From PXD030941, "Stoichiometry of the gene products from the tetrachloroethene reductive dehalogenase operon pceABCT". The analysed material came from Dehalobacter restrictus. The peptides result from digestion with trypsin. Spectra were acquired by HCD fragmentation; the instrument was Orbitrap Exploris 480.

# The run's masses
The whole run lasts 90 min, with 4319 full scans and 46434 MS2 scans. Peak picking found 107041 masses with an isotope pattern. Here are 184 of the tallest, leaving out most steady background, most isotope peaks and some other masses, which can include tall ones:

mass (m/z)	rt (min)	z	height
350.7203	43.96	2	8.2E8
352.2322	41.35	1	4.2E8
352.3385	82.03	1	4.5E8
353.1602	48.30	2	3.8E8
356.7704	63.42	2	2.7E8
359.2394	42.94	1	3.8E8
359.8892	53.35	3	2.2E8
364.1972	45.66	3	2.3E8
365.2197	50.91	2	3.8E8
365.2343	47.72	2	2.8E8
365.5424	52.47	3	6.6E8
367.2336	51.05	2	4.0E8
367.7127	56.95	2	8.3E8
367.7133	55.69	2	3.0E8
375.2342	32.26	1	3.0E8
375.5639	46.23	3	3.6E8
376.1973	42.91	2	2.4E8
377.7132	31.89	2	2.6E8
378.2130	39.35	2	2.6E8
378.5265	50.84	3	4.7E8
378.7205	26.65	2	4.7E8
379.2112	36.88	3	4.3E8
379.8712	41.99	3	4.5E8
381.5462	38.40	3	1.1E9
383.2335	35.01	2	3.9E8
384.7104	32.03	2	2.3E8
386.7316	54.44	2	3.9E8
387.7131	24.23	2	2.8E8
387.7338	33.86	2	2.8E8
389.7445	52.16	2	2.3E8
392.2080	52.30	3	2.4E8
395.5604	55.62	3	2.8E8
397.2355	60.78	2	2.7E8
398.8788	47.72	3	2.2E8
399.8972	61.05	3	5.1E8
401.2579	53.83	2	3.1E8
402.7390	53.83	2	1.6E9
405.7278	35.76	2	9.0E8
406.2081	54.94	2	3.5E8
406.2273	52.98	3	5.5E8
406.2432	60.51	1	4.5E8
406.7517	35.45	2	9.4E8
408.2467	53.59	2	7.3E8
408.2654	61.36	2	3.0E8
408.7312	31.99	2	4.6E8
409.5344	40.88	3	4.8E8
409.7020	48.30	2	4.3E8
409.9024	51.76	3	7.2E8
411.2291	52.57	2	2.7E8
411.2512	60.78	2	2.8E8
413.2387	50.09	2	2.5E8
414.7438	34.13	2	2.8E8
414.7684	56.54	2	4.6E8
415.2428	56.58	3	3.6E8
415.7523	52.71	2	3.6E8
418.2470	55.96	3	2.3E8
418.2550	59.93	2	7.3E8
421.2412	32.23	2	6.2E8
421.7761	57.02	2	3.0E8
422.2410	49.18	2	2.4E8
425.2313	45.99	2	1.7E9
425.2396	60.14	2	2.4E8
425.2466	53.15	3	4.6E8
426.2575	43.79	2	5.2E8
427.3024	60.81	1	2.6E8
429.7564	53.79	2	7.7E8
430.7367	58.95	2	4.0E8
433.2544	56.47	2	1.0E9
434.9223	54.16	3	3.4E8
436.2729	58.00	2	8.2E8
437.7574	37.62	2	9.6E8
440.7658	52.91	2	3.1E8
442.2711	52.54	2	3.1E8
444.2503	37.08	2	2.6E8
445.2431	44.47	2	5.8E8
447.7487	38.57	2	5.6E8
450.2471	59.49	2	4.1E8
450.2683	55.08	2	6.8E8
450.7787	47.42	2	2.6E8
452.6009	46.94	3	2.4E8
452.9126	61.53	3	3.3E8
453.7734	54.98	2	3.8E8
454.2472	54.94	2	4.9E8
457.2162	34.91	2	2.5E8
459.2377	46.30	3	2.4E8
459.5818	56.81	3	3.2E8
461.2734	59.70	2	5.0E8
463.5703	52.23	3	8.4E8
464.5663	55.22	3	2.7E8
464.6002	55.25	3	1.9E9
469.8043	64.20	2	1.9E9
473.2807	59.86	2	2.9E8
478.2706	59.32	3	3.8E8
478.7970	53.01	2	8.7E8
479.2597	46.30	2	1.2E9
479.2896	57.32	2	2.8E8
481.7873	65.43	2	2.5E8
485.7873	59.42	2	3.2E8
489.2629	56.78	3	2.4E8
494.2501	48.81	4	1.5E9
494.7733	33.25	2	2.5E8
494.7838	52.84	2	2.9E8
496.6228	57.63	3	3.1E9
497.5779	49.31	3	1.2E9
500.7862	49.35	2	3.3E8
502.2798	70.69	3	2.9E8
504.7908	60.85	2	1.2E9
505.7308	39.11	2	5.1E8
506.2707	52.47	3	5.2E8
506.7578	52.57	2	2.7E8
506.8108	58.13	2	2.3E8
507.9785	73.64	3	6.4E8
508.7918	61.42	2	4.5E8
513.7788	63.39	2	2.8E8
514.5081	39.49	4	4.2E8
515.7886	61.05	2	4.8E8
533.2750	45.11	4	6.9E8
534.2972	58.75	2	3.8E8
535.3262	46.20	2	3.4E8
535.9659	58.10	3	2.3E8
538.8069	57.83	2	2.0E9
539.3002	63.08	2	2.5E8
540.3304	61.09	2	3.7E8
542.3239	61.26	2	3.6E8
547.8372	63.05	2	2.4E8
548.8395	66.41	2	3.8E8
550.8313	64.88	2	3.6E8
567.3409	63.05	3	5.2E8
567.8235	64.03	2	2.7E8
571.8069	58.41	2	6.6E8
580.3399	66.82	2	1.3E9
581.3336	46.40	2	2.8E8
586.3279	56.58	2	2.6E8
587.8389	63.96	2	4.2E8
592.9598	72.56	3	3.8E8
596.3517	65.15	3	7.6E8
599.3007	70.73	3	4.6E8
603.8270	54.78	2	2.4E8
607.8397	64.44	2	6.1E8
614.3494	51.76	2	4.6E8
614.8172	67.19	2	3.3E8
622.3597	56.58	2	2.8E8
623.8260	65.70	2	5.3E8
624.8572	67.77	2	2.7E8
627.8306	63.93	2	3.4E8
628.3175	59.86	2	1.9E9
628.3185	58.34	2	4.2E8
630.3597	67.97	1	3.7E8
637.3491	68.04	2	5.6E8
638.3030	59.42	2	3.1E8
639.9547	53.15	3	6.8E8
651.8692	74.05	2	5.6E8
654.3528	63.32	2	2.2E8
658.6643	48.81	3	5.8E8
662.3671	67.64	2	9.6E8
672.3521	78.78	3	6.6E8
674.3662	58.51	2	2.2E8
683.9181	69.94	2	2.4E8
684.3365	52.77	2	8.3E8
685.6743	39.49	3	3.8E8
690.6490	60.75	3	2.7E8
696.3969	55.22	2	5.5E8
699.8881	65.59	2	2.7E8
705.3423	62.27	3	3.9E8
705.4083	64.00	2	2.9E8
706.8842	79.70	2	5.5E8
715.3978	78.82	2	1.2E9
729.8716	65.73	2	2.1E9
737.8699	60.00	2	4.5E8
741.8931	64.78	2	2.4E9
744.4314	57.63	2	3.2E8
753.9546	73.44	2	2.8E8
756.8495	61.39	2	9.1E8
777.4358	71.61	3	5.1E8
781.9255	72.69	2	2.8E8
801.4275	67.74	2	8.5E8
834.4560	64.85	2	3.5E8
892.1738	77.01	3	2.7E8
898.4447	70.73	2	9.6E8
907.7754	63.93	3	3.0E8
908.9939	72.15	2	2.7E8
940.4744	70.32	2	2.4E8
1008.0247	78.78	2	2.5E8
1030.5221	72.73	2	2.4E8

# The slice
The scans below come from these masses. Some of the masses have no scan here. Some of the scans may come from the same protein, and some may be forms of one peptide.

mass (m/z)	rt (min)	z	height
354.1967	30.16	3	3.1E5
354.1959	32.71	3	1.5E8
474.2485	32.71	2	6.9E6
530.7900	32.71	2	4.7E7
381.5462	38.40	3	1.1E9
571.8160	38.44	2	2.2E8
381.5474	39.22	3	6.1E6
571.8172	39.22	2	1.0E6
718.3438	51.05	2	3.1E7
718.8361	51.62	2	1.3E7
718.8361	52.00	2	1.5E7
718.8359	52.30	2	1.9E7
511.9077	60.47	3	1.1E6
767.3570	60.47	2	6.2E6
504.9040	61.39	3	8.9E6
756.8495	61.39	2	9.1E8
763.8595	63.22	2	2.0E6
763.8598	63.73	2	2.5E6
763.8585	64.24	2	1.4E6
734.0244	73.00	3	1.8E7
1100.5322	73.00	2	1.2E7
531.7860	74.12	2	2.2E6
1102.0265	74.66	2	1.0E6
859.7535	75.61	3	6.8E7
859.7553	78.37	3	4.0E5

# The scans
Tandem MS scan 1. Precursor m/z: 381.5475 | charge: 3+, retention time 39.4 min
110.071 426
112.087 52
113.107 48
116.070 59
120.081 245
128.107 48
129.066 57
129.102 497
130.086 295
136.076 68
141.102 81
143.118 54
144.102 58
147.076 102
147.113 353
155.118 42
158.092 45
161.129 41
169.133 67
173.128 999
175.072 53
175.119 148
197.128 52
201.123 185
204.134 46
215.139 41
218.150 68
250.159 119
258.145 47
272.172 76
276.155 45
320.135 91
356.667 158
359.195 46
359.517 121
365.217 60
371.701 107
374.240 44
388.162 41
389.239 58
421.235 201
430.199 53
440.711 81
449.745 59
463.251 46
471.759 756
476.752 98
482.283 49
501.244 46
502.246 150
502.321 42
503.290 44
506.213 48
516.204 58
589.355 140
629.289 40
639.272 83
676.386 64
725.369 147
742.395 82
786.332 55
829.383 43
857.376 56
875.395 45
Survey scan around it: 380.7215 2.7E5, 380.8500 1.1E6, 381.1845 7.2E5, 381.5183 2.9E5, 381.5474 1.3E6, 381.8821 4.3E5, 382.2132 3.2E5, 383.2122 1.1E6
Fragment matches: 175.119 is y1 +R, 272.172 is y2 +P, 250.159 is y4^2 +AR, 742.395 is y6 +NE, 371.701 is y6^2, 421.235 is y7^2 +V, 471.759 is y8^2 +T, 201.123 is b2 +SL, 158.092 is y1-NH3, 482.283 is y4-NH3, 725.369 is y6-NH3, 463.251 is y8-NH3^2, 173.128 is a2, 112.087 is immonium R-NH3
Best candidate: SLTVNEARPR
Assignment confidence: near certain
From: RNA-binding protein (GQ588_03120, A0A857DFX5)

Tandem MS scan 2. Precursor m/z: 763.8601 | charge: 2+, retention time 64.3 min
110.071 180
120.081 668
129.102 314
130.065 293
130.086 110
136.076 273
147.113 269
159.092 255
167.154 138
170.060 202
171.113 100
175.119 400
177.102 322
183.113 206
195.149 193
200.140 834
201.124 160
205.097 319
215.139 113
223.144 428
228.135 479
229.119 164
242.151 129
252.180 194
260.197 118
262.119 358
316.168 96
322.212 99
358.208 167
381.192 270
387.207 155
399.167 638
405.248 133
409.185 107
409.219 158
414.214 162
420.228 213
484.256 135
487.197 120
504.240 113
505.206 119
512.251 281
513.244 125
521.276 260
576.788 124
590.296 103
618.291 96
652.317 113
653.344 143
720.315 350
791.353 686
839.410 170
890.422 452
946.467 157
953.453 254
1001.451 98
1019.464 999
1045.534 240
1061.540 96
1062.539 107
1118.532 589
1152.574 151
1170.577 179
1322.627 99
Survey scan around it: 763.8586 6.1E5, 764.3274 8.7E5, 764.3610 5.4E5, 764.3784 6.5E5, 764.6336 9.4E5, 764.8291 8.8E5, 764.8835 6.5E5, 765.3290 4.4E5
Fragment matches: nothing assigned
Best candidate: unknown

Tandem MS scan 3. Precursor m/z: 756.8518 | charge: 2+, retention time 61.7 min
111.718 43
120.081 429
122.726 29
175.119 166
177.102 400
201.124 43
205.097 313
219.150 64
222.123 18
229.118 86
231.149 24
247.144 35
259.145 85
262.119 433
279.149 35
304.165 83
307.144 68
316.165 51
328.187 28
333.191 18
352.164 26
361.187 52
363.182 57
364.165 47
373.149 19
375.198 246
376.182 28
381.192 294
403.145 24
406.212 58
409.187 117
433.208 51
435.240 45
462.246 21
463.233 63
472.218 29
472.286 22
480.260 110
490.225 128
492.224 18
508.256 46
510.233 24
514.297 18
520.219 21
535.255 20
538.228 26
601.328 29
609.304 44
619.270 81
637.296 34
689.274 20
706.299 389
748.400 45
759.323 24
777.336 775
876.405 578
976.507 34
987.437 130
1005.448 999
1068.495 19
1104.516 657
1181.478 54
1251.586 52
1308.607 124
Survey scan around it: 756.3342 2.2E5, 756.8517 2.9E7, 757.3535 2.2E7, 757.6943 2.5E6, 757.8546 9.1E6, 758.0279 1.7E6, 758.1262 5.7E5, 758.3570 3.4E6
Fragment matches: 175.119 is y1 +R, 304.165 is y2 +E, 375.198 is y3 +A, 490.225 is y4 +D, 619.270 is y5 +E, 706.299 is y6 +S, 777.336 is y7 +A, 876.405 is y8 +V, 1005.448 is y9 +E, 1104.516 is y10 +V, 1251.586 is y11 +F, 1308.607 is y12 +G, 205.097 is b2 +GF, 262.119 is b3 +G, 409.187 is b4 +F, 508.256 is b5 +V, 637.296 is b6 +E, 472.218 is y4-H2O, 689.274 is y6-NH3, 759.323 is y7-H2O, 987.437 is y9-H2O, 177.102 is a2, 381.192 is a4, 480.260 is a5, 609.304 is a6, 201.124 is int. VE-CO, 219.150 is int. FV-CO, 229.118 is int. VE, 247.144 is int. FV, 328.187 is int. VEV, 352.164 is int. FGF, 403.145 is int. ASED, 433.208 is int. GFVE, 120.081 is immonium F
Best candidate: GFGFVEVASEDAER
Assignment confidence: near certain
From: RNA-binding protein (GQ588_03120, A0A857DFX5)

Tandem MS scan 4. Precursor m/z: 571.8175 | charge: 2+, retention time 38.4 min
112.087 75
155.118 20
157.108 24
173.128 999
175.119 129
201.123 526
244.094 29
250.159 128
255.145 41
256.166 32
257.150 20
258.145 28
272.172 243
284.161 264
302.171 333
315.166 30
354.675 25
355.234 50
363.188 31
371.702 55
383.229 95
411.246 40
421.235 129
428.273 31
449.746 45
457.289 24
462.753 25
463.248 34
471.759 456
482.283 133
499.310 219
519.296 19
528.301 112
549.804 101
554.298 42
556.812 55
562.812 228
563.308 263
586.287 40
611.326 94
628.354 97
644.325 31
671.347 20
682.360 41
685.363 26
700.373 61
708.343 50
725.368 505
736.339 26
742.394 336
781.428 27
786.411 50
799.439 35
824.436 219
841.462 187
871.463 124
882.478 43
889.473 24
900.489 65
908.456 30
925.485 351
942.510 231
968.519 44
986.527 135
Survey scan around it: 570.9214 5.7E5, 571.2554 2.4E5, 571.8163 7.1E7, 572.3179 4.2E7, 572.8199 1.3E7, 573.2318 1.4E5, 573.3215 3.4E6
Same neutral mass as scan 1, in a different charge state. Recurring here: that scan's b2, y1, y2, y6, y6^2, y7^2 and y8^2.
Fragment matches: 175.119 is y1 +R, 272.172 is y2 +P, 428.273 is y3 +R, 499.310 is y4 +A, 628.354 is y5 +E, 742.394 is y6 +N, 371.702 is y6^2, 841.462 is y7 +V, 421.235 is y7^2, 942.510 is y8 +T, 471.759 is y8^2, 528.301 is y9^2 +L, 201.123 is b2 +SL, 302.171 is b3 +T, 644.325 is b6 +VNE, 871.463 is b8 +AR, 968.519 is b9 +P, 157.108 is y1-H2O, 255.145 is y2-NH3, 411.246 is y3-NH3, 482.283 is y4-NH3, 611.326 is y5-NH3, 725.368 is y6-NH3, 363.188 is y6-NH3^2, 824.436 is y7-NH3, 925.485 is y8-NH3, 462.753 is y8-H2O^2, 463.248 is y8-NH3^2, 519.296 is y9-H2O^2, 284.161 is b3-H2O, 383.229 is b4-H2O, 173.128 is a2, 562.812 is parent-H2O^2, 563.308 is parent-NH3^2, 244.094 is int. NE, 315.166 is int. TVN, 112.087 is immonium R-NH3
Best candidate: SLTVNEARPR
Assignment confidence: near certain
From: RNA-binding protein (GQ588_03120, A0A857DFX5)

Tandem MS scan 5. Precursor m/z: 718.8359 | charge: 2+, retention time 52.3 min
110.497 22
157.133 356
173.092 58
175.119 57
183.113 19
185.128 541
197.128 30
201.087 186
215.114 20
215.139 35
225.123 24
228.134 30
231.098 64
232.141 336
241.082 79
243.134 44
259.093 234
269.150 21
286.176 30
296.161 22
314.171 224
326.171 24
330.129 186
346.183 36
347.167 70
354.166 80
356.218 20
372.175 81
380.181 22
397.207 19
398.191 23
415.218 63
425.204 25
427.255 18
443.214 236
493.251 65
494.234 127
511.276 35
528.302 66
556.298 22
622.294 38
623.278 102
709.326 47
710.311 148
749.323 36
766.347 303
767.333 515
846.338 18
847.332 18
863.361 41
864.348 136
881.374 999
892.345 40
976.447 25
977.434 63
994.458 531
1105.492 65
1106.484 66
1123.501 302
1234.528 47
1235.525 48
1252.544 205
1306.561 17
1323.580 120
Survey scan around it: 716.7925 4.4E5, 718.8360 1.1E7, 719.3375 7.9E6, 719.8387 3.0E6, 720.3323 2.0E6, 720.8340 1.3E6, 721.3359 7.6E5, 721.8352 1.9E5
Fragment matches: 175.119 is y1 +R, 232.141 is y2 +G, 347.167 is y3 +N[+0.9840], 494.234 is y4 +F, 623.278 is y5 +E, 710.311 is y6 +S, 767.333 is y7 +G, 881.374 is y8 +N, 994.458 is y9 +L, 1123.501 is y10 +E, 1252.544 is y11 +E, 1323.580 is y12 +A, 185.128 is b2 +LA, 314.171 is b3 +E, 443.214 is b4 +E, 556.298 is b5 +L, 215.114 is y2-NH3, 749.323 is y7-H2O, 863.361 is y8-H2O, 864.348 is y8-NH3, 976.447 is y9-H2O, 977.434 is y9-NH3, 1105.492 is y10-H2O, 1106.484 is y10-NH3, 1234.528 is y11-H2O, 1235.525 is y11-NH3, 1306.561 is y12-NH3, 296.161 is b3-H2O, 425.204 is b4-H2O, 157.133 is a2, 286.176 is a3, 415.218 is a4, 528.302 is a5, 173.092 is int. AE-CO, 201.087 is int. AE, 215.139 is int. EL-CO, 225.123 is int. EL-H2O, 228.134 is int. LN, 231.098 is int. EE-CO, 241.082 is int. EE-H2O, 243.134 is int. EL, 259.093 is int. EE, 330.129 is int. AEE, 354.166 is int. EEL-H2O, 372.175 is int. EEL
Best candidate: LAEELNGSEFN[+0.9840]GR
Assignment confidence: very likely
From: RNA-binding protein (GQ588_03120, A0A857DFX5)

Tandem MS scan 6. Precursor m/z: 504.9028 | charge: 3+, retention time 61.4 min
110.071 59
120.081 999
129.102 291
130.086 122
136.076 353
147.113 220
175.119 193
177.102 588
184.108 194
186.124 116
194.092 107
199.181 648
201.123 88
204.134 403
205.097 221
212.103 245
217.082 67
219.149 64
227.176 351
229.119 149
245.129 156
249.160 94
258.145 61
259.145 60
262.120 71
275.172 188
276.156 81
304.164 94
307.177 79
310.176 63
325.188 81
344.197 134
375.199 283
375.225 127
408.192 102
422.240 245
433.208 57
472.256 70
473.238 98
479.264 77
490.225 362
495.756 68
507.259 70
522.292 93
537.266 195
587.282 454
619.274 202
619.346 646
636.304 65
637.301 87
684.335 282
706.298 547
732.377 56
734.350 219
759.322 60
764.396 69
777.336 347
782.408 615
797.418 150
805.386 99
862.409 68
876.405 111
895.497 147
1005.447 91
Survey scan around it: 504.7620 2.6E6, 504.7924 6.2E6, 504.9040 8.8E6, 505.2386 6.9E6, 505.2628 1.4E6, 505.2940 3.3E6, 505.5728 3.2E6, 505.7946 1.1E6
Same neutral mass as scan 3, in a different charge state and at about the same time. Shared peaks include scan 3's y2, y3, y4, y5, y6, y7, y8 and y9.
Fragment matches: 175.119 is y1 +R, 304.164 is y2 +E, 375.199 is y3 +A, 490.225 is y4 +D, 619.274 is y5 +E, 706.298 is y6 +S, 777.336 is y7 +A, 876.405 is y8 +V, 1005.447 is y9 +E, 205.097 is b2 +GF, 262.120 is b3 +G, 637.301 is b6 +FVE, 759.322 is y7-H2O, 177.102 is a2, 258.145 is int. VAS, 433.208 is int. GFVE, 120.081 is immonium F
Best candidate: GFGFVEVASEDAER
Assignment confidence: near certain
From: RNA-binding protein (GQ588_03120, A0A857DFX5)

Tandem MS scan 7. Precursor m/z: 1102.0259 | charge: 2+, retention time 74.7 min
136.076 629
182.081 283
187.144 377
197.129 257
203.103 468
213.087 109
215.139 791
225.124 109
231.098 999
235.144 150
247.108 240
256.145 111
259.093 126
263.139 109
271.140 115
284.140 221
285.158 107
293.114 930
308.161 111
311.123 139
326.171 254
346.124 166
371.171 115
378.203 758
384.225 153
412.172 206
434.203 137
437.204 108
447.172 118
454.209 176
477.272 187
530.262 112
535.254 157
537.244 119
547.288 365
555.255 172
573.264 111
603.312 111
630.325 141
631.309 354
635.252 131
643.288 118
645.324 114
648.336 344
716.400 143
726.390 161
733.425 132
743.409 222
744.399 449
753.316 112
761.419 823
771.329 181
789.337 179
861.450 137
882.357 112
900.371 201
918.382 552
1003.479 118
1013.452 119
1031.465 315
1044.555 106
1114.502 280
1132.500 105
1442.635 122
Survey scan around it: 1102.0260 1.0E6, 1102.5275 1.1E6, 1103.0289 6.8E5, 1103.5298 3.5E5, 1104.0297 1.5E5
Fragment matches: 182.081 is y1 +Y, 311.123 is y2 +E, 412.172 is y3 +T, 1442.635 is y12, 215.139 is b2 +TL, 378.203 is b3 +Y, 477.272 is b4 +V, 648.336 is b6 +GN, 761.419 is b7 +L, 1044.555 is b9 +PW, 293.114 is y2-H2O, 197.129 is b2-H2O, 630.325 is b6-H2O, 631.309 is b6-NH3, 743.409 is b7-H2O, 744.399 is b7-NH3, 187.144 is a2, 733.425 is a7, 203.103 is int. TT, 213.087 is int. TE-H2O, 231.098 is int. TE, 235.144 is int. YV-CO, 256.145 is int. PW-CO, 259.093 is int. EE, 263.139 is int. YV, 271.140 is int. VGN, 284.140 is int. PW, 285.158 is int. GNL, 346.124 is int. SEE, 371.171 is int. PWS, 384.225 is int. VGNL, 434.203 is int. YVGN, 447.172 is int. TSEE, 573.264 is int. PWSTT, 136.076 is immonium Y
Best candidate: TLYVGNLPWSTTSEELTEY
Assignment confidence: near certain
From: RNA-binding protein (GQ588_03120, A0A857DFX5)

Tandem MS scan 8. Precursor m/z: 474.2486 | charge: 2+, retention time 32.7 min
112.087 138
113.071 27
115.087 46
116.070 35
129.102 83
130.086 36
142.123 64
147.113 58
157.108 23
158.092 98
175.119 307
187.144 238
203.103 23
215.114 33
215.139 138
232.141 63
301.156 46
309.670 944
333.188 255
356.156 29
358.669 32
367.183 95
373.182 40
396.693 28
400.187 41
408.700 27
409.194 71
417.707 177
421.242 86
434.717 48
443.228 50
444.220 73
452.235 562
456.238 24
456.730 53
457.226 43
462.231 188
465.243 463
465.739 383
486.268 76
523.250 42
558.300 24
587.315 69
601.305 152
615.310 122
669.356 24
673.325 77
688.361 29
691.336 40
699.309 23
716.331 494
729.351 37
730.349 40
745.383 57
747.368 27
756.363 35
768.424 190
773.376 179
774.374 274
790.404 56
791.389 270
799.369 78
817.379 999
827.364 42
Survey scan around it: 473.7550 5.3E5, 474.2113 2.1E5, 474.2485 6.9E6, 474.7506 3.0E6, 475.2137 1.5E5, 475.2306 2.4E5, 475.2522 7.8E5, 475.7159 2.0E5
Fragment matches: 175.119 is y1 +R, 232.141 is y2 +G, 333.188 is y3 +T, 462.231 is y4 +E, 309.670 is y5^2 +R, 367.183 is y6^2 +D, 417.707 is y7^2 +T, 215.139 is b2 +IT, 486.268 is b4 +DR, 615.310 is b5 +E, 773.376 is b7 +TG, 157.108 is y1-H2O, 158.092 is y1-NH3, 215.114 is y2-NH3, 444.220 is y4-H2O, 601.305 is y5-NH3, 301.156 is y5-NH3^2, 716.331 is y6-NH3, 358.669 is y6-NH3^2, 817.379 is y7-NH3, 408.700 is y7-H2O^2, 409.194 is y7-NH3^2, 187.144 is a2, 587.315 is a5, 745.383 is a7, 465.243 is parent-H2O^2, 465.739 is parent-NH3^2, 373.182 is int. TDR, 112.087 is immonium R-NH3
Best candidate: ITDRETGR
Assignment confidence: near certain
From: RNA-binding protein (GQ588_03120, A0A857DFX5)

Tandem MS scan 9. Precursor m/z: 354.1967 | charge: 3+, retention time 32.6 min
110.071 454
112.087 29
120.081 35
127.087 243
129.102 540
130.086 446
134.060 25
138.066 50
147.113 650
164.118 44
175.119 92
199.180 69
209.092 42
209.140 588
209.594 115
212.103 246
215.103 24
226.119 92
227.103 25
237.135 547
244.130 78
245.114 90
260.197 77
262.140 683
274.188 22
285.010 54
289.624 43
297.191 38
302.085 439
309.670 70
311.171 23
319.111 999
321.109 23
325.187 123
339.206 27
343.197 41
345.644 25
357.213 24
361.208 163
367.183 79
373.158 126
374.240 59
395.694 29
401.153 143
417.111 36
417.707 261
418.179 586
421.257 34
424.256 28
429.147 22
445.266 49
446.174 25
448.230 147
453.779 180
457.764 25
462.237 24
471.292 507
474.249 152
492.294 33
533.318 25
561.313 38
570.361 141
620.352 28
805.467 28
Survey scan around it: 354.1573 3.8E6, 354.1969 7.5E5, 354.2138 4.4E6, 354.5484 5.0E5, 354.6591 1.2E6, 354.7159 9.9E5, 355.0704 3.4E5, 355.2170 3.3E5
Relative to scan 8, the neutral mass is about 113.09 Da heavier. The two peak together, so the shorter may have broken off the longer in the ion source. The peaks in common include scan 8's y1, y5^2, y6^2 and y7^2.
Fragment matches: 175.119 is y1 +R, 309.670 is y5^2, 367.183 is y6^2 +D, 417.707 is y7^2 +T, 474.249 is y8^2 +I, 199.180 is a2, 112.087 is immonium R-NH3
Best candidate: IITDRETGR
Assignment confidence: very likely
From: RNA-binding protein (GQ588_03120, A0A857DFX5)

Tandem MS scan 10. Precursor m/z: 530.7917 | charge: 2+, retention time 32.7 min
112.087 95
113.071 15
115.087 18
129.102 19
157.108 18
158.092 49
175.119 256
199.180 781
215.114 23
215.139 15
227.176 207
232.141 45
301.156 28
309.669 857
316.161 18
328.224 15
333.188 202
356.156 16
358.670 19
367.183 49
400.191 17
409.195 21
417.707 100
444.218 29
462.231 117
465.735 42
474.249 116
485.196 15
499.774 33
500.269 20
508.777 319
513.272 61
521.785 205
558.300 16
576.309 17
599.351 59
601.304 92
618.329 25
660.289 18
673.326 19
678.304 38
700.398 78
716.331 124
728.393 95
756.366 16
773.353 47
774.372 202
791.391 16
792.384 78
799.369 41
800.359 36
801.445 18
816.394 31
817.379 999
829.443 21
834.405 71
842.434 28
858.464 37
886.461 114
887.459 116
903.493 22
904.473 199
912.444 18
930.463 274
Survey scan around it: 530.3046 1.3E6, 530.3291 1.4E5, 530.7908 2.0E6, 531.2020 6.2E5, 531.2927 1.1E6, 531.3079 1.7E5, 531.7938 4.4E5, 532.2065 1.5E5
The same neutral mass as scan 9, at another charge and at about the same time. Shared peaks include scan 9's y1, y5^2, y6^2, y7^2 and y8^2.
Fragment matches: 175.119 is y1 +R, 232.141 is y2 +G, 333.188 is y3 +T, 462.231 is y4 +E, 618.329 is y5 +R, 309.669 is y5^2, 367.183 is y6^2 +D, 834.405 is y7 +T, 417.707 is y7^2, 474.249 is y8^2 +I, 227.176 is b2 +II, 328.224 is b3 +T, 599.351 is b5 +DR, 728.393 is b6 +E, 829.443 is b7 +T, 886.461 is b8 +G, 157.108 is y1-H2O, 158.092 is y1-NH3, 215.114 is y2-NH3, 316.161 is y3-NH3, 444.218 is y4-H2O, 601.304 is y5-NH3, 301.156 is y5-NH3^2, 716.331 is y6-NH3, 358.670 is y6-NH3^2, 816.394 is y7-H2O, 817.379 is y7-NH3, 409.195 is y7-NH3^2, 930.463 is y8-NH3, 465.735 is y8-NH3^2, 199.180 is a2, 700.398 is a6, 801.445 is a7, 858.464 is a8, 521.785 is parent-H2O^2, 215.139 is int. IT, 112.087 is immonium R-NH3, 887.459 is b8 M+1
Best candidate: IITDRETGR
Assignment confidence: near certain
From: RNA-binding protein (GQ588_03120, A0A857DFX5)

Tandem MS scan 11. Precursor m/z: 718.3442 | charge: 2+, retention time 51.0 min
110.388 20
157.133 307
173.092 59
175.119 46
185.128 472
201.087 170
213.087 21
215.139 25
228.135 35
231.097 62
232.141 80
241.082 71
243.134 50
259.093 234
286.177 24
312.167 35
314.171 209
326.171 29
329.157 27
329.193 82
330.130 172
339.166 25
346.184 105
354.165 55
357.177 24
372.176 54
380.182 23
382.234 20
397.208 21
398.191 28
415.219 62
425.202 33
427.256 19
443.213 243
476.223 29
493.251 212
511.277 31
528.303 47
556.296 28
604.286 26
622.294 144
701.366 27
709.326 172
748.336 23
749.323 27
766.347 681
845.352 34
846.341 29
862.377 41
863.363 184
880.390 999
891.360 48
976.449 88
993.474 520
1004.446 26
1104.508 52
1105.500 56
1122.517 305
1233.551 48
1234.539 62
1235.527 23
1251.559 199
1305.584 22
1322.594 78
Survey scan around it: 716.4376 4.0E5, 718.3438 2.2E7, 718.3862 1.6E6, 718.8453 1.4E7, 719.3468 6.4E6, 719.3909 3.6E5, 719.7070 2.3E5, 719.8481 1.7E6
Compared with scan 5, the neutral mass is about 0.98 Da lighter. Shared peaks include scan 5's b2, b3, b4, b5, y1 and y2. Shifted by that mass: scan 5's y3 to 346.184, y4 to 493.251, y5 to 622.294, y6 to 709.326, y7 to 766.347.
Fragment matches: 175.119 is y1 +R, 232.141 is y2 +G, 346.184 is y3 +N, 493.251 is y4 +F, 622.294 is y5 +E, 709.326 is y6 +S, 766.347 is y7 +G, 880.390 is y8 +N, 993.474 is y9 +L, 1122.517 is y10 +E, 1251.559 is y11 +E, 1322.594 is y12 +A, 185.128 is b2 +LA, 314.171 is b3 +E, 443.213 is b4 +E, 556.296 is b5 +L, 329.157 is y3-NH3, 476.223 is y4-NH3, 604.286 is y5-H2O, 748.336 is y7-H2O, 749.323 is y7-NH3, 862.377 is y8-H2O, 863.363 is y8-NH3, 976.449 is y9-NH3, 1104.508 is y10-H2O, 1105.500 is y10-NH3, 1233.551 is y11-H2O, 1234.539 is y11-NH3, 425.202 is b4-H2O, 157.133 is a2, 286.177 is a3, 415.219 is a4, 528.303 is a5, 173.092 is int. AE-CO, 201.087 is int. AE, 215.139 is int. EL-CO, 228.135 is int. LN, 231.097 is int. EE-CO, 241.082 is int. EE-H2O, 243.134 is int. EL, 259.093 is int. EE, 330.130 is int. AEE, 339.166 is int. ELN-H2O, 354.165 is int. EEL-H2O, 357.177 is int. ELN, 372.176 is int. EEL
Best candidate: LAEELNGSEFNGR
Assignment confidence: near certain
From: RNA-binding protein (GQ588_03120, A0A857DFX5)

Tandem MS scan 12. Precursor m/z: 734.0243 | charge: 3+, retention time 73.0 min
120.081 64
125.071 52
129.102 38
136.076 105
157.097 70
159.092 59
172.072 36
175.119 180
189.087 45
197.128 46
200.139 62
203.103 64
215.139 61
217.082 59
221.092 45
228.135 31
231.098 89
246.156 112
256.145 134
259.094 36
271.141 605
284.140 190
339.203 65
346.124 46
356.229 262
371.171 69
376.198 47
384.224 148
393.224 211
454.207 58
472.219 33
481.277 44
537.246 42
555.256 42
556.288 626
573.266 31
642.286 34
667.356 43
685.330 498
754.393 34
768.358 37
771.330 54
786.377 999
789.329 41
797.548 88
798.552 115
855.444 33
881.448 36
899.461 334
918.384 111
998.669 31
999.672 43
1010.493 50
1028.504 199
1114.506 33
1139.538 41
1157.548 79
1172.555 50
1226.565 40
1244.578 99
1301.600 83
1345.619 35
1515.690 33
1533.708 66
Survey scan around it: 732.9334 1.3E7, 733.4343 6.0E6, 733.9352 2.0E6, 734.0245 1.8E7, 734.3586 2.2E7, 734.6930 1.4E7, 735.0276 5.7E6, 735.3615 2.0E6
Fragment matches: 175.119 is y1 +R, 246.156 is y2 +A, 393.224 is y3 +F, 556.288 is y4 +Y, 685.330 is y5 +E, 786.377 is y6 +T, 899.461 is y7 +L, 1028.504 is y8 +E, 1157.548 is y9 +E, 1244.578 is y10 +S, 1345.619 is y11 +T, 1533.708 is y13 +ST, 157.097 is b2 +VG, 271.141 is b3 +N, 384.224 is b4 +L, 481.277 is b5 +P, 667.356 is b6 +W, 754.393 is b7 +S, 855.444 is b8 +T, 1172.555 is b11 +TSE, 1301.600 is b12 +E, 376.198 is y3-NH3, 881.448 is y7-H2O, 1010.493 is y8-H2O, 1139.538 is y9-H2O, 1226.565 is y10-H2O, 1515.690 is y13-H2O, 129.102 is a2, 356.229 is a4, 172.072 is int. GN, 189.087 is int. ST, 197.128 is int. LT-H2O, 200.139 is int. NL-CO, 203.103 is int. TT, 215.139 is int. LT, 217.082 is int. SE, 228.135 is int. NL, 231.098 is int. TE, 256.145 is int. PW-CO, 259.094 is int. EE, 284.140 is int. PW, 346.124 is int. SEE, 371.171 is int. PWS, 472.219 is int. PWST, 573.266 is int. PWSTT, 120.081 is immonium F, 136.076 is immonium Y, 159.092 is immonium W
Best candidate: VGNLPWSTTSEELTEYFAR
Assignment confidence: near certain
From: RNA-binding protein (GQ588_03120, A0A857DFX5)

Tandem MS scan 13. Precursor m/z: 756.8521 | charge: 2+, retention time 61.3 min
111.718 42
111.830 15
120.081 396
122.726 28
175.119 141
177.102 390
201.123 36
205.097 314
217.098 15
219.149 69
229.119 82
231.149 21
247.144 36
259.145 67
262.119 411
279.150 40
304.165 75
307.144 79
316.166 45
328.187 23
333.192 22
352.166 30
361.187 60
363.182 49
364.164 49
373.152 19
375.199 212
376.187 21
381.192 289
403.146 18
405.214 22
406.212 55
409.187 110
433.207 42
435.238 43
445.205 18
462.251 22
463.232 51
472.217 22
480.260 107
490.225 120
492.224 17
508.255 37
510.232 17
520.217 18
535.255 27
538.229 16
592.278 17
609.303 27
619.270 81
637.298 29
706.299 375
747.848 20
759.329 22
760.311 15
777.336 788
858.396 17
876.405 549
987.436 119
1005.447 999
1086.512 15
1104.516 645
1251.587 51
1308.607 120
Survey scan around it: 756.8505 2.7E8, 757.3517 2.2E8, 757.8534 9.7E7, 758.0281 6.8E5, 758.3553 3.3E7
The same precursor as scan 3 and at about the same time. Shared peaks include scan 3's y5, y6, y7, y8, y9, y10, y11 and y12.
Fragment matches: 175.119 is y1 +R, 304.165 is y2 +E, 375.199 is y3 +A, 490.225 is y4 +D, 619.270 is y5 +E, 706.299 is y6 +S, 777.336 is y7 +A, 876.405 is y8 +V, 1005.447 is y9 +E, 1104.516 is y10 +V, 1251.587 is y11 +F, 1308.607 is y12 +G, 205.097 is b2 +GF, 262.119 is b3 +G, 409.187 is b4 +F, 508.255 is b5 +V, 637.298 is b6 +E, 472.217 is y4-H2O, 759.329 is y7-H2O, 760.311 is y7-NH3, 858.396 is y8-H2O, 987.436 is y9-H2O, 1086.512 is y10-H2O, 177.102 is a2, 381.192 is a4, 480.260 is a5, 609.303 is a6, 747.848 is parent-H2O^2, 201.123 is int. VE-CO, 219.149 is int. FV-CO, 229.119 is int. VE, 247.144 is int. FV, 328.187 is int. VEV, 352.166 is int. FGF, 376.187 is int. FVE, 403.146 is int. ASED, 433.207 is int. GFVE, 120.081 is immonium F
Best candidate: GFGFVEVASEDAER
Assignment confidence: near certain
From: RNA-binding protein (GQ588_03120, A0A857DFX5)

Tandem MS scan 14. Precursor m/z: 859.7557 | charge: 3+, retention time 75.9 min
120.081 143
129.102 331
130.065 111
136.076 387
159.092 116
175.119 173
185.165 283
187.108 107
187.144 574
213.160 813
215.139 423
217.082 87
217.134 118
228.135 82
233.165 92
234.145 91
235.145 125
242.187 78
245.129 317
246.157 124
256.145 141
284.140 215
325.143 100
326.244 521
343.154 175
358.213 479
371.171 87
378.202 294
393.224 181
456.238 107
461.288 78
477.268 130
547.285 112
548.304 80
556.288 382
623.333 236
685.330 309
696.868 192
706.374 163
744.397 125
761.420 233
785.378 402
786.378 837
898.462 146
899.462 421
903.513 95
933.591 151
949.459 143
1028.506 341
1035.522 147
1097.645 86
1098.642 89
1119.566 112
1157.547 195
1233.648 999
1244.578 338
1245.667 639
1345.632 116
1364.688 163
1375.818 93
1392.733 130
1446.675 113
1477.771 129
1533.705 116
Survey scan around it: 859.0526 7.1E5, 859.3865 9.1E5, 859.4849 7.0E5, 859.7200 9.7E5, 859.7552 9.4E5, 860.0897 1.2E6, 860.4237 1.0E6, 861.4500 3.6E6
Against scan 7, this peptide measures about 374.21 Da heavier. Recurring here: that scan's b2, b3, b4 and b7. Moved by the same mass: that scan's y1 to 556.288 (y4 here), y2 to 685.330 (y5 here), y3 to 786.378 (y6 here).
Fragment matches: 175.119 is y1 +R, 246.157 is y2 +A, 393.224 is y3 +F, 556.288 is y4 +Y, 685.330 is y5 +E, 786.378 is y6 +T, 899.462 is y7 +L, 1028.506 is y8 +E, 1157.547 is y9 +E, 1244.578 is y10 +S, 1345.632 is y11 +T, 1446.675 is y12 +T, 1533.705 is y13 +S, 215.139 is b2 +TL, 378.202 is b3 +Y, 477.268 is b4 +V, 761.420 is b7 +GNL, 744.397 is b7-NH3, 187.144 is a2, 217.082 is int. SE, 228.135 is int. NL, 256.145 is int. PW-CO, 284.140 is int. PW, 371.171 is int. PWS, 120.081 is immonium F, 136.076 is immonium Y, 159.092 is immonium W
Best candidate: TLYVGNLPWSTTSEELTEYFAR
Assignment confidence: near certain
From: RNA-binding protein (GQ588_03120, A0A857DFX5)

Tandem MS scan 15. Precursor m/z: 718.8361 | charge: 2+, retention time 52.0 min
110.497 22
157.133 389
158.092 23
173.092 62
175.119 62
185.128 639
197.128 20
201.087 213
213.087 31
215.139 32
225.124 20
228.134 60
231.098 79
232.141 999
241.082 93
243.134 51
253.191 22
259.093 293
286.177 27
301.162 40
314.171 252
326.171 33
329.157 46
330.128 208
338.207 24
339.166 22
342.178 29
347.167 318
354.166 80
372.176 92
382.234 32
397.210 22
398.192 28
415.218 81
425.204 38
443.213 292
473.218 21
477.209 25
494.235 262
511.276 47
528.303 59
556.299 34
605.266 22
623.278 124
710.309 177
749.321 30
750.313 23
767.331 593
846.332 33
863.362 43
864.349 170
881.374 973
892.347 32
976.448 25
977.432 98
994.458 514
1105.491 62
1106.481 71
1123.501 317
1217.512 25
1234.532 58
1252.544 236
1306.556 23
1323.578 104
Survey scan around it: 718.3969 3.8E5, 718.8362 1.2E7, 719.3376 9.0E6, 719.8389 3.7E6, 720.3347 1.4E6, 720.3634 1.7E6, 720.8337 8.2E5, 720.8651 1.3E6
Same precursor as scan 5 and at about the same time. The peaks in common include that scan's y5, y6, y7, y8, y9, y10, y11 and y12.
Fragment matches: 175.119 is y1 +R, 232.141 is y2 +G, 347.167 is y3 +N[+0.9840], 494.235 is y4 +F, 623.278 is y5 +E, 710.309 is y6 +S, 767.331 is y7 +G, 881.374 is y8 +N, 994.458 is y9 +L, 1123.501 is y10 +E, 1252.544 is y11 +E, 1323.578 is y12 +A, 185.128 is b2 +LA, 314.171 is b3 +E, 443.213 is b4 +E, 556.299 is b5 +L, 158.092 is y1-NH3, 329.157 is y3-H2O, 477.209 is y4-NH3, 605.266 is y5-H2O, 749.321 is y7-H2O, 863.362 is y8-H2O, 864.349 is y8-NH3, 976.448 is y9-H2O, 977.432 is y9-NH3, 1105.491 is y10-H2O, 1106.481 is y10-NH3, 1234.532 is y11-H2O, 1306.556 is y12-NH3, 425.204 is b4-H2O, 157.133 is a2, 286.177 is a3, 415.218 is a4, 528.303 is a5, 173.092 is int. AE-CO, 201.087 is int. AE, 215.139 is int. EL-CO, 225.124 is int. EL-H2O, 228.134 is int. LN, 231.098 is int. EE-CO, 241.082 is int. EE-H2O, 243.134 is int. EL, 259.093 is int. EE, 330.128 is int. AEE, 354.166 is int. EEL-H2O, 372.176 is int. EEL
Best candidate: LAEELNGSEFN[+0.9840]GR
Assignment confidence: near certain
From: RNA-binding protein (GQ588_03120, A0A857DFX5)

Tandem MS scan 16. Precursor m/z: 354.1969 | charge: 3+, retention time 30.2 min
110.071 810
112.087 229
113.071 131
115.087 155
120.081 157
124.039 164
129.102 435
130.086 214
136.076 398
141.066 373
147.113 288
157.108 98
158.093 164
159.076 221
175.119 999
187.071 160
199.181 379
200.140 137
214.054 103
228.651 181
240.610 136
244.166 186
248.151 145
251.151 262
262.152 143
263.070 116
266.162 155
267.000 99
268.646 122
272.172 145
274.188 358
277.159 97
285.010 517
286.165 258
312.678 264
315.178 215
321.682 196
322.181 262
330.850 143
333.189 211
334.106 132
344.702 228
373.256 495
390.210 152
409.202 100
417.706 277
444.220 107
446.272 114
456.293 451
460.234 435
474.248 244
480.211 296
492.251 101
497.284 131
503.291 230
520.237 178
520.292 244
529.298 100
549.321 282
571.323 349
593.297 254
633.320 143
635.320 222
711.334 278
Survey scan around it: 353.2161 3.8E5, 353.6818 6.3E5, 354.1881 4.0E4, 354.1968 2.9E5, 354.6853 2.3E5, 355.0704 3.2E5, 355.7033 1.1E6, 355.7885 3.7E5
Same neutral mass as scan 10, at another charge, but 2 min earlier. Shared peaks include that scan's y1, y3, y7^2 and y8^2.
Fragment matches: 175.119 is y1 +R, 333.189 is y3 +TG, 417.706 is y7^2, 474.248 is y8^2 +I, 157.108 is y1-H2O, 158.093 is y1-NH3, 315.178 is y3-H2O, 444.220 is y4-H2O, 199.181 is a2, 112.087 is immonium R-NH3
Best candidate: IITDRETGR
Assignment confidence: very likely
From: RNA-binding protein (GQ588_03120, A0A857DFX5)

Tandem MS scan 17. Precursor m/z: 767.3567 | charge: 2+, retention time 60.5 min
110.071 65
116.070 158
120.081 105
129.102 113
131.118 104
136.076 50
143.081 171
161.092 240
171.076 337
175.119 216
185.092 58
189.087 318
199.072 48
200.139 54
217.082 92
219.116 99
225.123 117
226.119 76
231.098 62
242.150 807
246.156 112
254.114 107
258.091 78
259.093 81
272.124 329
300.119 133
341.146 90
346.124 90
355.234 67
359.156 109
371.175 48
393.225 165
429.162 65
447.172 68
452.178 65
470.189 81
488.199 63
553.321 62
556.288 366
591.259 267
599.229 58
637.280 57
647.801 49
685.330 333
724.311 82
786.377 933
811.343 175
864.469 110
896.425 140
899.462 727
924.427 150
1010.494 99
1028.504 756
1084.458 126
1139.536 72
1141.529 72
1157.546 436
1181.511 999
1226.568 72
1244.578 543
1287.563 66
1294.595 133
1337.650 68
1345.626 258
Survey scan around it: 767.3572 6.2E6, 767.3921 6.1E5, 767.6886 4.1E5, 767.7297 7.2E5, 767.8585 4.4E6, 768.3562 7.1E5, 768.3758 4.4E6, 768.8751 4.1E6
Compared with scan 12, the neutral mass is about 666.35 Da lighter. The peaks in common include that scan's y4, y5, y6, y7, y8, y9, y10 and y11. Shifted by that mass: that scan's b8 to 189.087 (b2 here).
Fragment matches: 175.119 is y1 +R, 246.156 is y2 +A, 393.225 is y3 +F, 556.288 is y4 +Y, 685.330 is y5 +E, 786.377 is y6 +T, 899.462 is y7 +L, 1028.504 is y8 +E, 1157.546 is y9 +E, 1244.578 is y10 +S, 1345.626 is y11 +T, 189.087 is b2 +ST, 1010.494 is y8-H2O, 1139.536 is y9-H2O, 1226.568 is y10-H2O, 171.076 is b2-H2O, 272.124 is b3-H2O, 359.156 is b4-H2O, 488.199 is b5-H2O, 161.092 is a2, 199.072 is int. SE-H2O, 217.082 is int. SE, 231.098 is int. TE, 259.093 is int. EE, 346.124 is int. SEE, 447.172 is int. TSEE, 120.081 is immonium F, 136.076 is immonium Y
Best candidate: STTSEELTEYFAR
Assignment confidence: near certain
From: RNA-binding protein (GQ588_03120, A0A857DFX5)

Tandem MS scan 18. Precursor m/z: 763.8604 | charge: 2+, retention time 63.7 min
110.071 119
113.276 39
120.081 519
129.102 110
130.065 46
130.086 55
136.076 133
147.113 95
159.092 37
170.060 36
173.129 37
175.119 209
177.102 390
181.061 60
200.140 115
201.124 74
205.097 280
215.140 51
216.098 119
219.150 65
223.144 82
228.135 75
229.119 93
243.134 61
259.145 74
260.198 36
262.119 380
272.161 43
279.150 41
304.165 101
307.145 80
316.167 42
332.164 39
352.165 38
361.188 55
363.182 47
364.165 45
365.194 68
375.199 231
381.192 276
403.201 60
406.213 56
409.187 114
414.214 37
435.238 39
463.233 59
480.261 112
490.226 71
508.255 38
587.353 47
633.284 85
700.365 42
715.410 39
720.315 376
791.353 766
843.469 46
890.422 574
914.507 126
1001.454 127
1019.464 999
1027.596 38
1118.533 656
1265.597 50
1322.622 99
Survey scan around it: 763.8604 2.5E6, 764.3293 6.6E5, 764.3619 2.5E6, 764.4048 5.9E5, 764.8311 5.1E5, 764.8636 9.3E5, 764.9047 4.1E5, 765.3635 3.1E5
Against scan 13, this peptide measures about 14.02 Da heavier. Shared peaks include that scan's b2, b3, b4, b5, y1, y2, y3 and y4. Moved by the same mass: that scan's y5 to 633.284, y6 to 720.315, y7 to 791.353, y8 to 890.422, y9 to 1019.464.
Fragment matches: 175.119 is y1 +R, 304.165 is y2 +E, 375.199 is y3 +A, 490.226 is y4 +D, 633.284 is y5 +E[+14.0157], 720.315 is y6 +S, 791.353 is y7 +A, 890.422 is y8 +V, 1019.464 is y9 +E, 1118.533 is y10 +V, 1265.597 is y11 +F, 1322.622 is y12 +G, 205.097 is b2 +GF, 262.119 is b3 +G, 409.187 is b4 +F, 508.255 is b5 +V, 1001.454 is y9-H2O, 177.102 is a2, 381.192 is a4, 480.261 is a5, 201.124 is int. VE-CO, 229.119 is int. VE, 352.165 is int. FGF, 120.081 is immonium F
Best candidate: GFGFVEVASE[+14.0157]DAER
Assignment confidence: very likely
From: RNA-binding protein (GQ588_03120, A0A857DFX5)

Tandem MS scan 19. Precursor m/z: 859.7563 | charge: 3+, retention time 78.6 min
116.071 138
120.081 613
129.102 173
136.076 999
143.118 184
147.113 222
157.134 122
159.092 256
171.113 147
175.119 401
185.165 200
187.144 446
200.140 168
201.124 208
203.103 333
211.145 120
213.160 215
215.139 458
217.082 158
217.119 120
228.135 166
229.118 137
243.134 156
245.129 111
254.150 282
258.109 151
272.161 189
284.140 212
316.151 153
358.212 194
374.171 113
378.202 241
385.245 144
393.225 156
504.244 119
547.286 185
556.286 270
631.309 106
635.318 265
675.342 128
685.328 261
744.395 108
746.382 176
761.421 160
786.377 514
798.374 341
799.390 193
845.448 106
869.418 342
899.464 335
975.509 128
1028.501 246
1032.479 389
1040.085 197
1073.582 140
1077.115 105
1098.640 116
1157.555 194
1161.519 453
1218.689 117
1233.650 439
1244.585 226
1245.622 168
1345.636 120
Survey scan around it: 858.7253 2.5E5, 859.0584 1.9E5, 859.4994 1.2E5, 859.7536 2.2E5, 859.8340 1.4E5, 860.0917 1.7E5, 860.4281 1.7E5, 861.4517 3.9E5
Same precursor as scan 14, but 3 min later. Shared peaks include scan 14's y4, y5, y6, y7, y8, y9, y10 and y11.
Fragment matches: 175.119 is y1 +R, 393.225 is y3 +FA, 556.286 is y4 +Y, 685.328 is y5 +E, 786.377 is y6 +T, 899.464 is y7 +L, 1028.501 is y8 +E, 1157.555 is y9 +E, 1244.585 is y10 +S, 1345.636 is y11 +T, 215.139 is b2 +TL, 378.202 is b3 +Y, 761.421 is b7, 631.309 is b6-NH3, 744.395 is b7-NH3, 187.144 is a2, 200.140 is int. NL-CO, 203.103 is int. TT, 211.145 is int. LP, 217.082 is int. SE, 228.135 is int. NL, 243.134 is int. EL, 284.140 is int. PW, 120.081 is immonium F, 136.076 is immonium Y, 159.092 is immonium W
Best candidate: TLYVGNLPWSTTSEELTEYFAR
Assignment confidence: near certain
From: RNA-binding protein (GQ588_03120, A0A857DFX5)

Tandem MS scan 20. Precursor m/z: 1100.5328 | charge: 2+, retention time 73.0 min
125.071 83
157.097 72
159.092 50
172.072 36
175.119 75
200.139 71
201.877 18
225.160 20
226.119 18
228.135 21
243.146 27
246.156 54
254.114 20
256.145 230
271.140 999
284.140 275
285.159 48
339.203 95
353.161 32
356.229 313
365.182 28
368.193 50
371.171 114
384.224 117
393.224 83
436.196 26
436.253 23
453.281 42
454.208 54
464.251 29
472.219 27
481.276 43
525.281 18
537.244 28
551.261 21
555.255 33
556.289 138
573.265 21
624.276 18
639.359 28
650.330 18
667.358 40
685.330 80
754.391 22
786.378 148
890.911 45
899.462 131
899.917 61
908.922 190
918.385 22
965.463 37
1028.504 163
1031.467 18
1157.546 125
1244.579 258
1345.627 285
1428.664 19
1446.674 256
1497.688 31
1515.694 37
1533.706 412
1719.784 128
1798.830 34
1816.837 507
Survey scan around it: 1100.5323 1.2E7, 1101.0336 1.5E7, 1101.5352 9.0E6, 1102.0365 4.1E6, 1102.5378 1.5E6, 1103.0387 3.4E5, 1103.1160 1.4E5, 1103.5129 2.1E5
The same neutral mass as scan 12, in a different charge state and at about the same time. Shared peaks include that scan's y5, y6, y7, y8, y9, y10, y11 and y13.
Fragment matches: 175.119 is y1 +R, 246.156 is y2 +A, 393.224 is y3 +F, 556.289 is y4 +Y, 685.330 is y5 +E, 786.378 is y6 +T, 899.462 is y7 +L, 1028.504 is y8 +E, 1157.546 is y9 +E, 1244.579 is y10 +S, 1345.627 is y11 +T, 1446.674 is y12 +T, 1533.706 is y13 +S, 1719.784 is y14 +W, 1816.837 is y15 +P, 908.922 is y15^2, 965.463 is y16^2 +L, 157.097 is b2 +VG, 271.140 is b3 +N, 384.224 is b4 +L, 481.276 is b5 +P, 667.358 is b6 +W, 754.391 is b7 +S, 1428.664 is y12-H2O, 1515.694 is y13-H2O, 1798.830 is y15-H2O, 899.917 is y15-H2O^2, 254.114 is b3-NH3, 464.251 is b5-NH3, 650.330 is b6-NH3, 243.146 is a3, 356.229 is a4, 453.281 is a5, 639.359 is a6, 172.072 is int. GN, 200.139 is int. NL-CO, 228.135 is int. NL, 256.145 is int. PW-CO, 284.140 is int. PW, 353.161 is int. PWS-H2O, 371.171 is int. PWS, 472.219 is int. PWST, 573.265 is int. PWSTT, 159.092 is immonium W
Best candidate: VGNLPWSTTSEELTEYFAR
Assignment confidence: near certain
From: RNA-binding protein (GQ588_03120, A0A857DFX5)

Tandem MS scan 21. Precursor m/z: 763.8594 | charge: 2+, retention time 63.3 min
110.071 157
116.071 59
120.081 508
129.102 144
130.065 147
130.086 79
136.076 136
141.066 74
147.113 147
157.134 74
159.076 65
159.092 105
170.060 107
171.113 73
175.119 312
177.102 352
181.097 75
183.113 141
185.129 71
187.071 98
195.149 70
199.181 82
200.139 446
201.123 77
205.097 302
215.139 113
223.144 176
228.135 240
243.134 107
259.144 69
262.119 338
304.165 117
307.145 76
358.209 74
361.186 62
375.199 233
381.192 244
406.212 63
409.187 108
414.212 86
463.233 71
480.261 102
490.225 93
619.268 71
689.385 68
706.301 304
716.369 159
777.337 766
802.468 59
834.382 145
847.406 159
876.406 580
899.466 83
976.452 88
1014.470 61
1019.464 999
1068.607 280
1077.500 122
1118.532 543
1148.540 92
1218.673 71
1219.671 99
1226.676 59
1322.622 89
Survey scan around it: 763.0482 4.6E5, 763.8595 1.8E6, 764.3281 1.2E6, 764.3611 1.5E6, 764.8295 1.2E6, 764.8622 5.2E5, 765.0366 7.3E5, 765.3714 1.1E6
The same precursor as scan 18 and at about the same time. A modification may sit on another residue here, which would move the fragments between the two sites. Shared peaks include scan 18's b4, y1, y2, y3, y4, y9, y10 and y12.
Fragment matches: 175.119 is y1 +R, 304.165 is y2 +E, 375.199 is y3 +A, 490.225 is y4 +D, 619.268 is y5 +E, 706.301 is y6 +S, 777.337 is y7 +A, 876.406 is y8 +V, 1019.464 is y9 +E[+14.0157], 1118.532 is y10 +V, 1322.622 is y12 +GF, 205.097 is b2 +GF, 262.119 is b3 +G, 409.187 is b4 +F, 177.102 is a2, 381.192 is a4, 141.066 is int. AS-H2O, 159.076 is int. AS, 171.113 is int. VA, 187.071 is int. DA, 215.139 is int. VE[+14.0157]-CO, 243.134 is int. VE[+14.0157], 120.081 is immonium F
Best candidate: GFGFVE[+14.0157]VASEDAER
Assignment confidence: very likely
From: RNA-binding protein (GQ588_03120, A0A857DFX5)

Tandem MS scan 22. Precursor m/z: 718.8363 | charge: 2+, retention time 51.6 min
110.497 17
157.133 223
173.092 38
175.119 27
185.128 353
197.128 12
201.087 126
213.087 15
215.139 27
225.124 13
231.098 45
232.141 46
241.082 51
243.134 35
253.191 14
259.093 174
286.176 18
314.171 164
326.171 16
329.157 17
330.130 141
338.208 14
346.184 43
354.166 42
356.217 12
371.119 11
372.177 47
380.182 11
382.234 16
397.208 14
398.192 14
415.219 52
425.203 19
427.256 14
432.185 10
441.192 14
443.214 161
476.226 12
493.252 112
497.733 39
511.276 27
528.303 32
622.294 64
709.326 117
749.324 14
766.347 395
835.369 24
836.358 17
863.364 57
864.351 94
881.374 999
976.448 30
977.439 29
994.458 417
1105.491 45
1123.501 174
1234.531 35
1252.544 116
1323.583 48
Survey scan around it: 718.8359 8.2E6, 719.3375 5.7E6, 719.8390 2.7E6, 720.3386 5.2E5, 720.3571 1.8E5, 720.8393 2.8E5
Same precursor as scan 15 and at about the same time. A modification may sit on another residue here, which would move the fragments between the two sites. The peaks in common include that scan's b4, y1, y2, y8, y9, y10, y11 and y12.
Fragment matches: 175.119 is y1 +R, 232.141 is y2 +G, 346.184 is y3 +N, 493.252 is y4 +F, 622.294 is y5 +E, 709.326 is y6 +S, 766.347 is y7 +G, 881.374 is y8 +N[+0.9840], 441.192 is y8^2, 994.458 is y9 +L, 497.733 is y9^2, 1123.501 is y10 +E, 1252.544 is y11 +E, 1323.583 is y12 +A, 185.128 is b2 +LA, 314.171 is b3 +E, 443.214 is b4 +E, 329.157 is y3-NH3, 476.226 is y4-NH3, 749.324 is y7-NH3, 863.364 is y8-H2O, 864.351 is y8-NH3, 432.185 is y8-H2O^2, 976.448 is y9-H2O, 977.439 is y9-NH3, 1105.491 is y10-H2O, 1234.531 is y11-H2O, 425.203 is b4-H2O, 157.133 is a2, 286.176 is a3, 415.219 is a4, 173.092 is int. AE-CO, 201.087 is int. AE, 215.139 is int. EL-CO, 225.124 is int. EL-H2O, 231.098 is int. EE-CO, 241.082 is int. EE-H2O, 243.134 is int. EL, 259.093 is int. EE, 330.130 is int. AEE, 354.166 is int. EEL-H2O, 372.177 is int. EEL
Best candidate: LAEELN[+0.9840]GSEFNGR
Assignment confidence: near certain
From: RNA-binding protein (GQ588_03120, A0A857DFX5)

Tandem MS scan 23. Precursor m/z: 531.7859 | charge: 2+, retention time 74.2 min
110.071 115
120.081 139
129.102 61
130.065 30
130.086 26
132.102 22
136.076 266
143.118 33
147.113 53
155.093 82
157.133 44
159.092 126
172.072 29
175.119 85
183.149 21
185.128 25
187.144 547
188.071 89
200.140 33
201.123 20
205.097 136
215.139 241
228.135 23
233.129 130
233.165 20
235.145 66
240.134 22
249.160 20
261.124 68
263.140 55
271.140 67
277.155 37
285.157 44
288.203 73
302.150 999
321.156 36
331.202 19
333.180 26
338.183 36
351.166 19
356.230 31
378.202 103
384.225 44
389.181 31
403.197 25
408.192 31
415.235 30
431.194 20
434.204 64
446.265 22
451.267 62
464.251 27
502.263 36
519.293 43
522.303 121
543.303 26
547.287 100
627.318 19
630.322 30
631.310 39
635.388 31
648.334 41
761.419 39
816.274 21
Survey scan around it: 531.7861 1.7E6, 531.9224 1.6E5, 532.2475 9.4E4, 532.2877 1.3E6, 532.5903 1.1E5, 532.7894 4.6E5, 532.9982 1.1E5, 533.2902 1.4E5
Relative to scan 7, the neutral mass is about 1140.48 Da lighter. Recurring here: scan 7's b2, b3, b6 and b7. Shifted by that mass: that scan's y12 to 302.150 (y2 here).
Fragment matches: 205.097 is y1 +W, 302.150 is y2 +P, 415.235 is y3 +L, 215.139 is b2 +TL, 378.202 is b3 +Y, 648.334 is b6 +VGN, 761.419 is b7 +L, 630.322 is b6-H2O, 631.310 is b6-NH3, 187.144 is a2, 172.072 is int. GN, 200.140 is int. NL-CO, 228.135 is int. NL, 235.145 is int. YV-CO, 249.160 is int. LY-CO, 263.140 is int. YV, 271.140 is int. VGN, 277.155 is int. LY, 285.157 is int. GNL, 384.225 is int. VGNL, 434.204 is int. YVGN, 136.076 is immonium Y, 159.092 is immonium W
Best candidate: TLYVGNLPW
Assignment confidence: near certain
From: RNA-binding protein (GQ588_03120, A0A857DFX5)

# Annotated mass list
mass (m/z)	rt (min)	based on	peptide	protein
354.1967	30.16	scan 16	IITDRETGR	RNA-binding protein (A0A857DFX5)
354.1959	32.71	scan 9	IITDRETGR	RNA-binding protein (A0A857DFX5)
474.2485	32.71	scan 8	ITDRETGR	RNA-binding protein (A0A857DFX5)
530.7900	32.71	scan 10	IITDRETGR	RNA-binding protein (A0A857DFX5)
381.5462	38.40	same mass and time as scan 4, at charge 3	SLTVNEARPR	RNA-binding protein (A0A857DFX5)
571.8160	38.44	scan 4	SLTVNEARPR	RNA-binding protein (A0A857DFX5)
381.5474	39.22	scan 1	SLTVNEARPR	RNA-binding protein (A0A857DFX5)
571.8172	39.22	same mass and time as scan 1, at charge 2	SLTVNEARPR	RNA-binding protein (A0A857DFX5)
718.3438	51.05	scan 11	LAEELNGSEFNGR	RNA-binding protein (A0A857DFX5)
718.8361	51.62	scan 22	LAEELN[+0.9840]GSEFNGR	RNA-binding protein (A0A857DFX5)
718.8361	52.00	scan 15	LAEELNGSEFN[+0.9840]GR	RNA-binding protein (A0A857DFX5)
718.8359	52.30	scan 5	LAEELNGSEFN[+0.9840]GR	RNA-binding protein (A0A857DFX5)
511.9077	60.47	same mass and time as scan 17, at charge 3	STTSEELTEYFAR	RNA-binding protein (A0A857DFX5)
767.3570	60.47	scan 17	STTSEELTEYFAR	RNA-binding protein (A0A857DFX5)
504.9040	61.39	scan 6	GFGFVEVASEDAER	RNA-binding protein (A0A857DFX5)
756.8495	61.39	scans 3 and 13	GFGFVEVASEDAER	RNA-binding protein (A0A857DFX5)
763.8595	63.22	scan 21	GFGFVE[+14.0157]VASEDAER	RNA-binding protein (A0A857DFX5)
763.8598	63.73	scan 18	GFGFVEVASE[+14.0157]DAER	RNA-binding protein (A0A857DFX5)
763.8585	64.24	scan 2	unassigned	-
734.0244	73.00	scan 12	VGNLPWSTTSEELTEYFAR	RNA-binding protein (A0A857DFX5)
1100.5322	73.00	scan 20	VGNLPWSTTSEELTEYFAR	RNA-binding protein (A0A857DFX5)
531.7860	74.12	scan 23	TLYVGNLPW	RNA-binding protein (A0A857DFX5)
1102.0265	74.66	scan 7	TLYVGNLPWSTTSEELTEY	RNA-binding protein (A0A857DFX5)
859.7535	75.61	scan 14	TLYVGNLPWSTTSEELTEYFAR	RNA-binding protein (A0A857DFX5)
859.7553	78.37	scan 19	TLYVGNLPWSTTSEELTEYFAR	RNA-binding protein (A0A857DFX5)

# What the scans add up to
- Scans 1, 3, 4, 5, 6, 7, 8, 9, 10, 11, 12, 13, 14, 15, 16, 17, 18, 19, 20, 21, 22 and 23: 10 peptides of RNA-binding protein (GQ588_03120, A0A857DFX5). These scans cover residues 4-25, 34-42 and 45-81 of its 84 residues.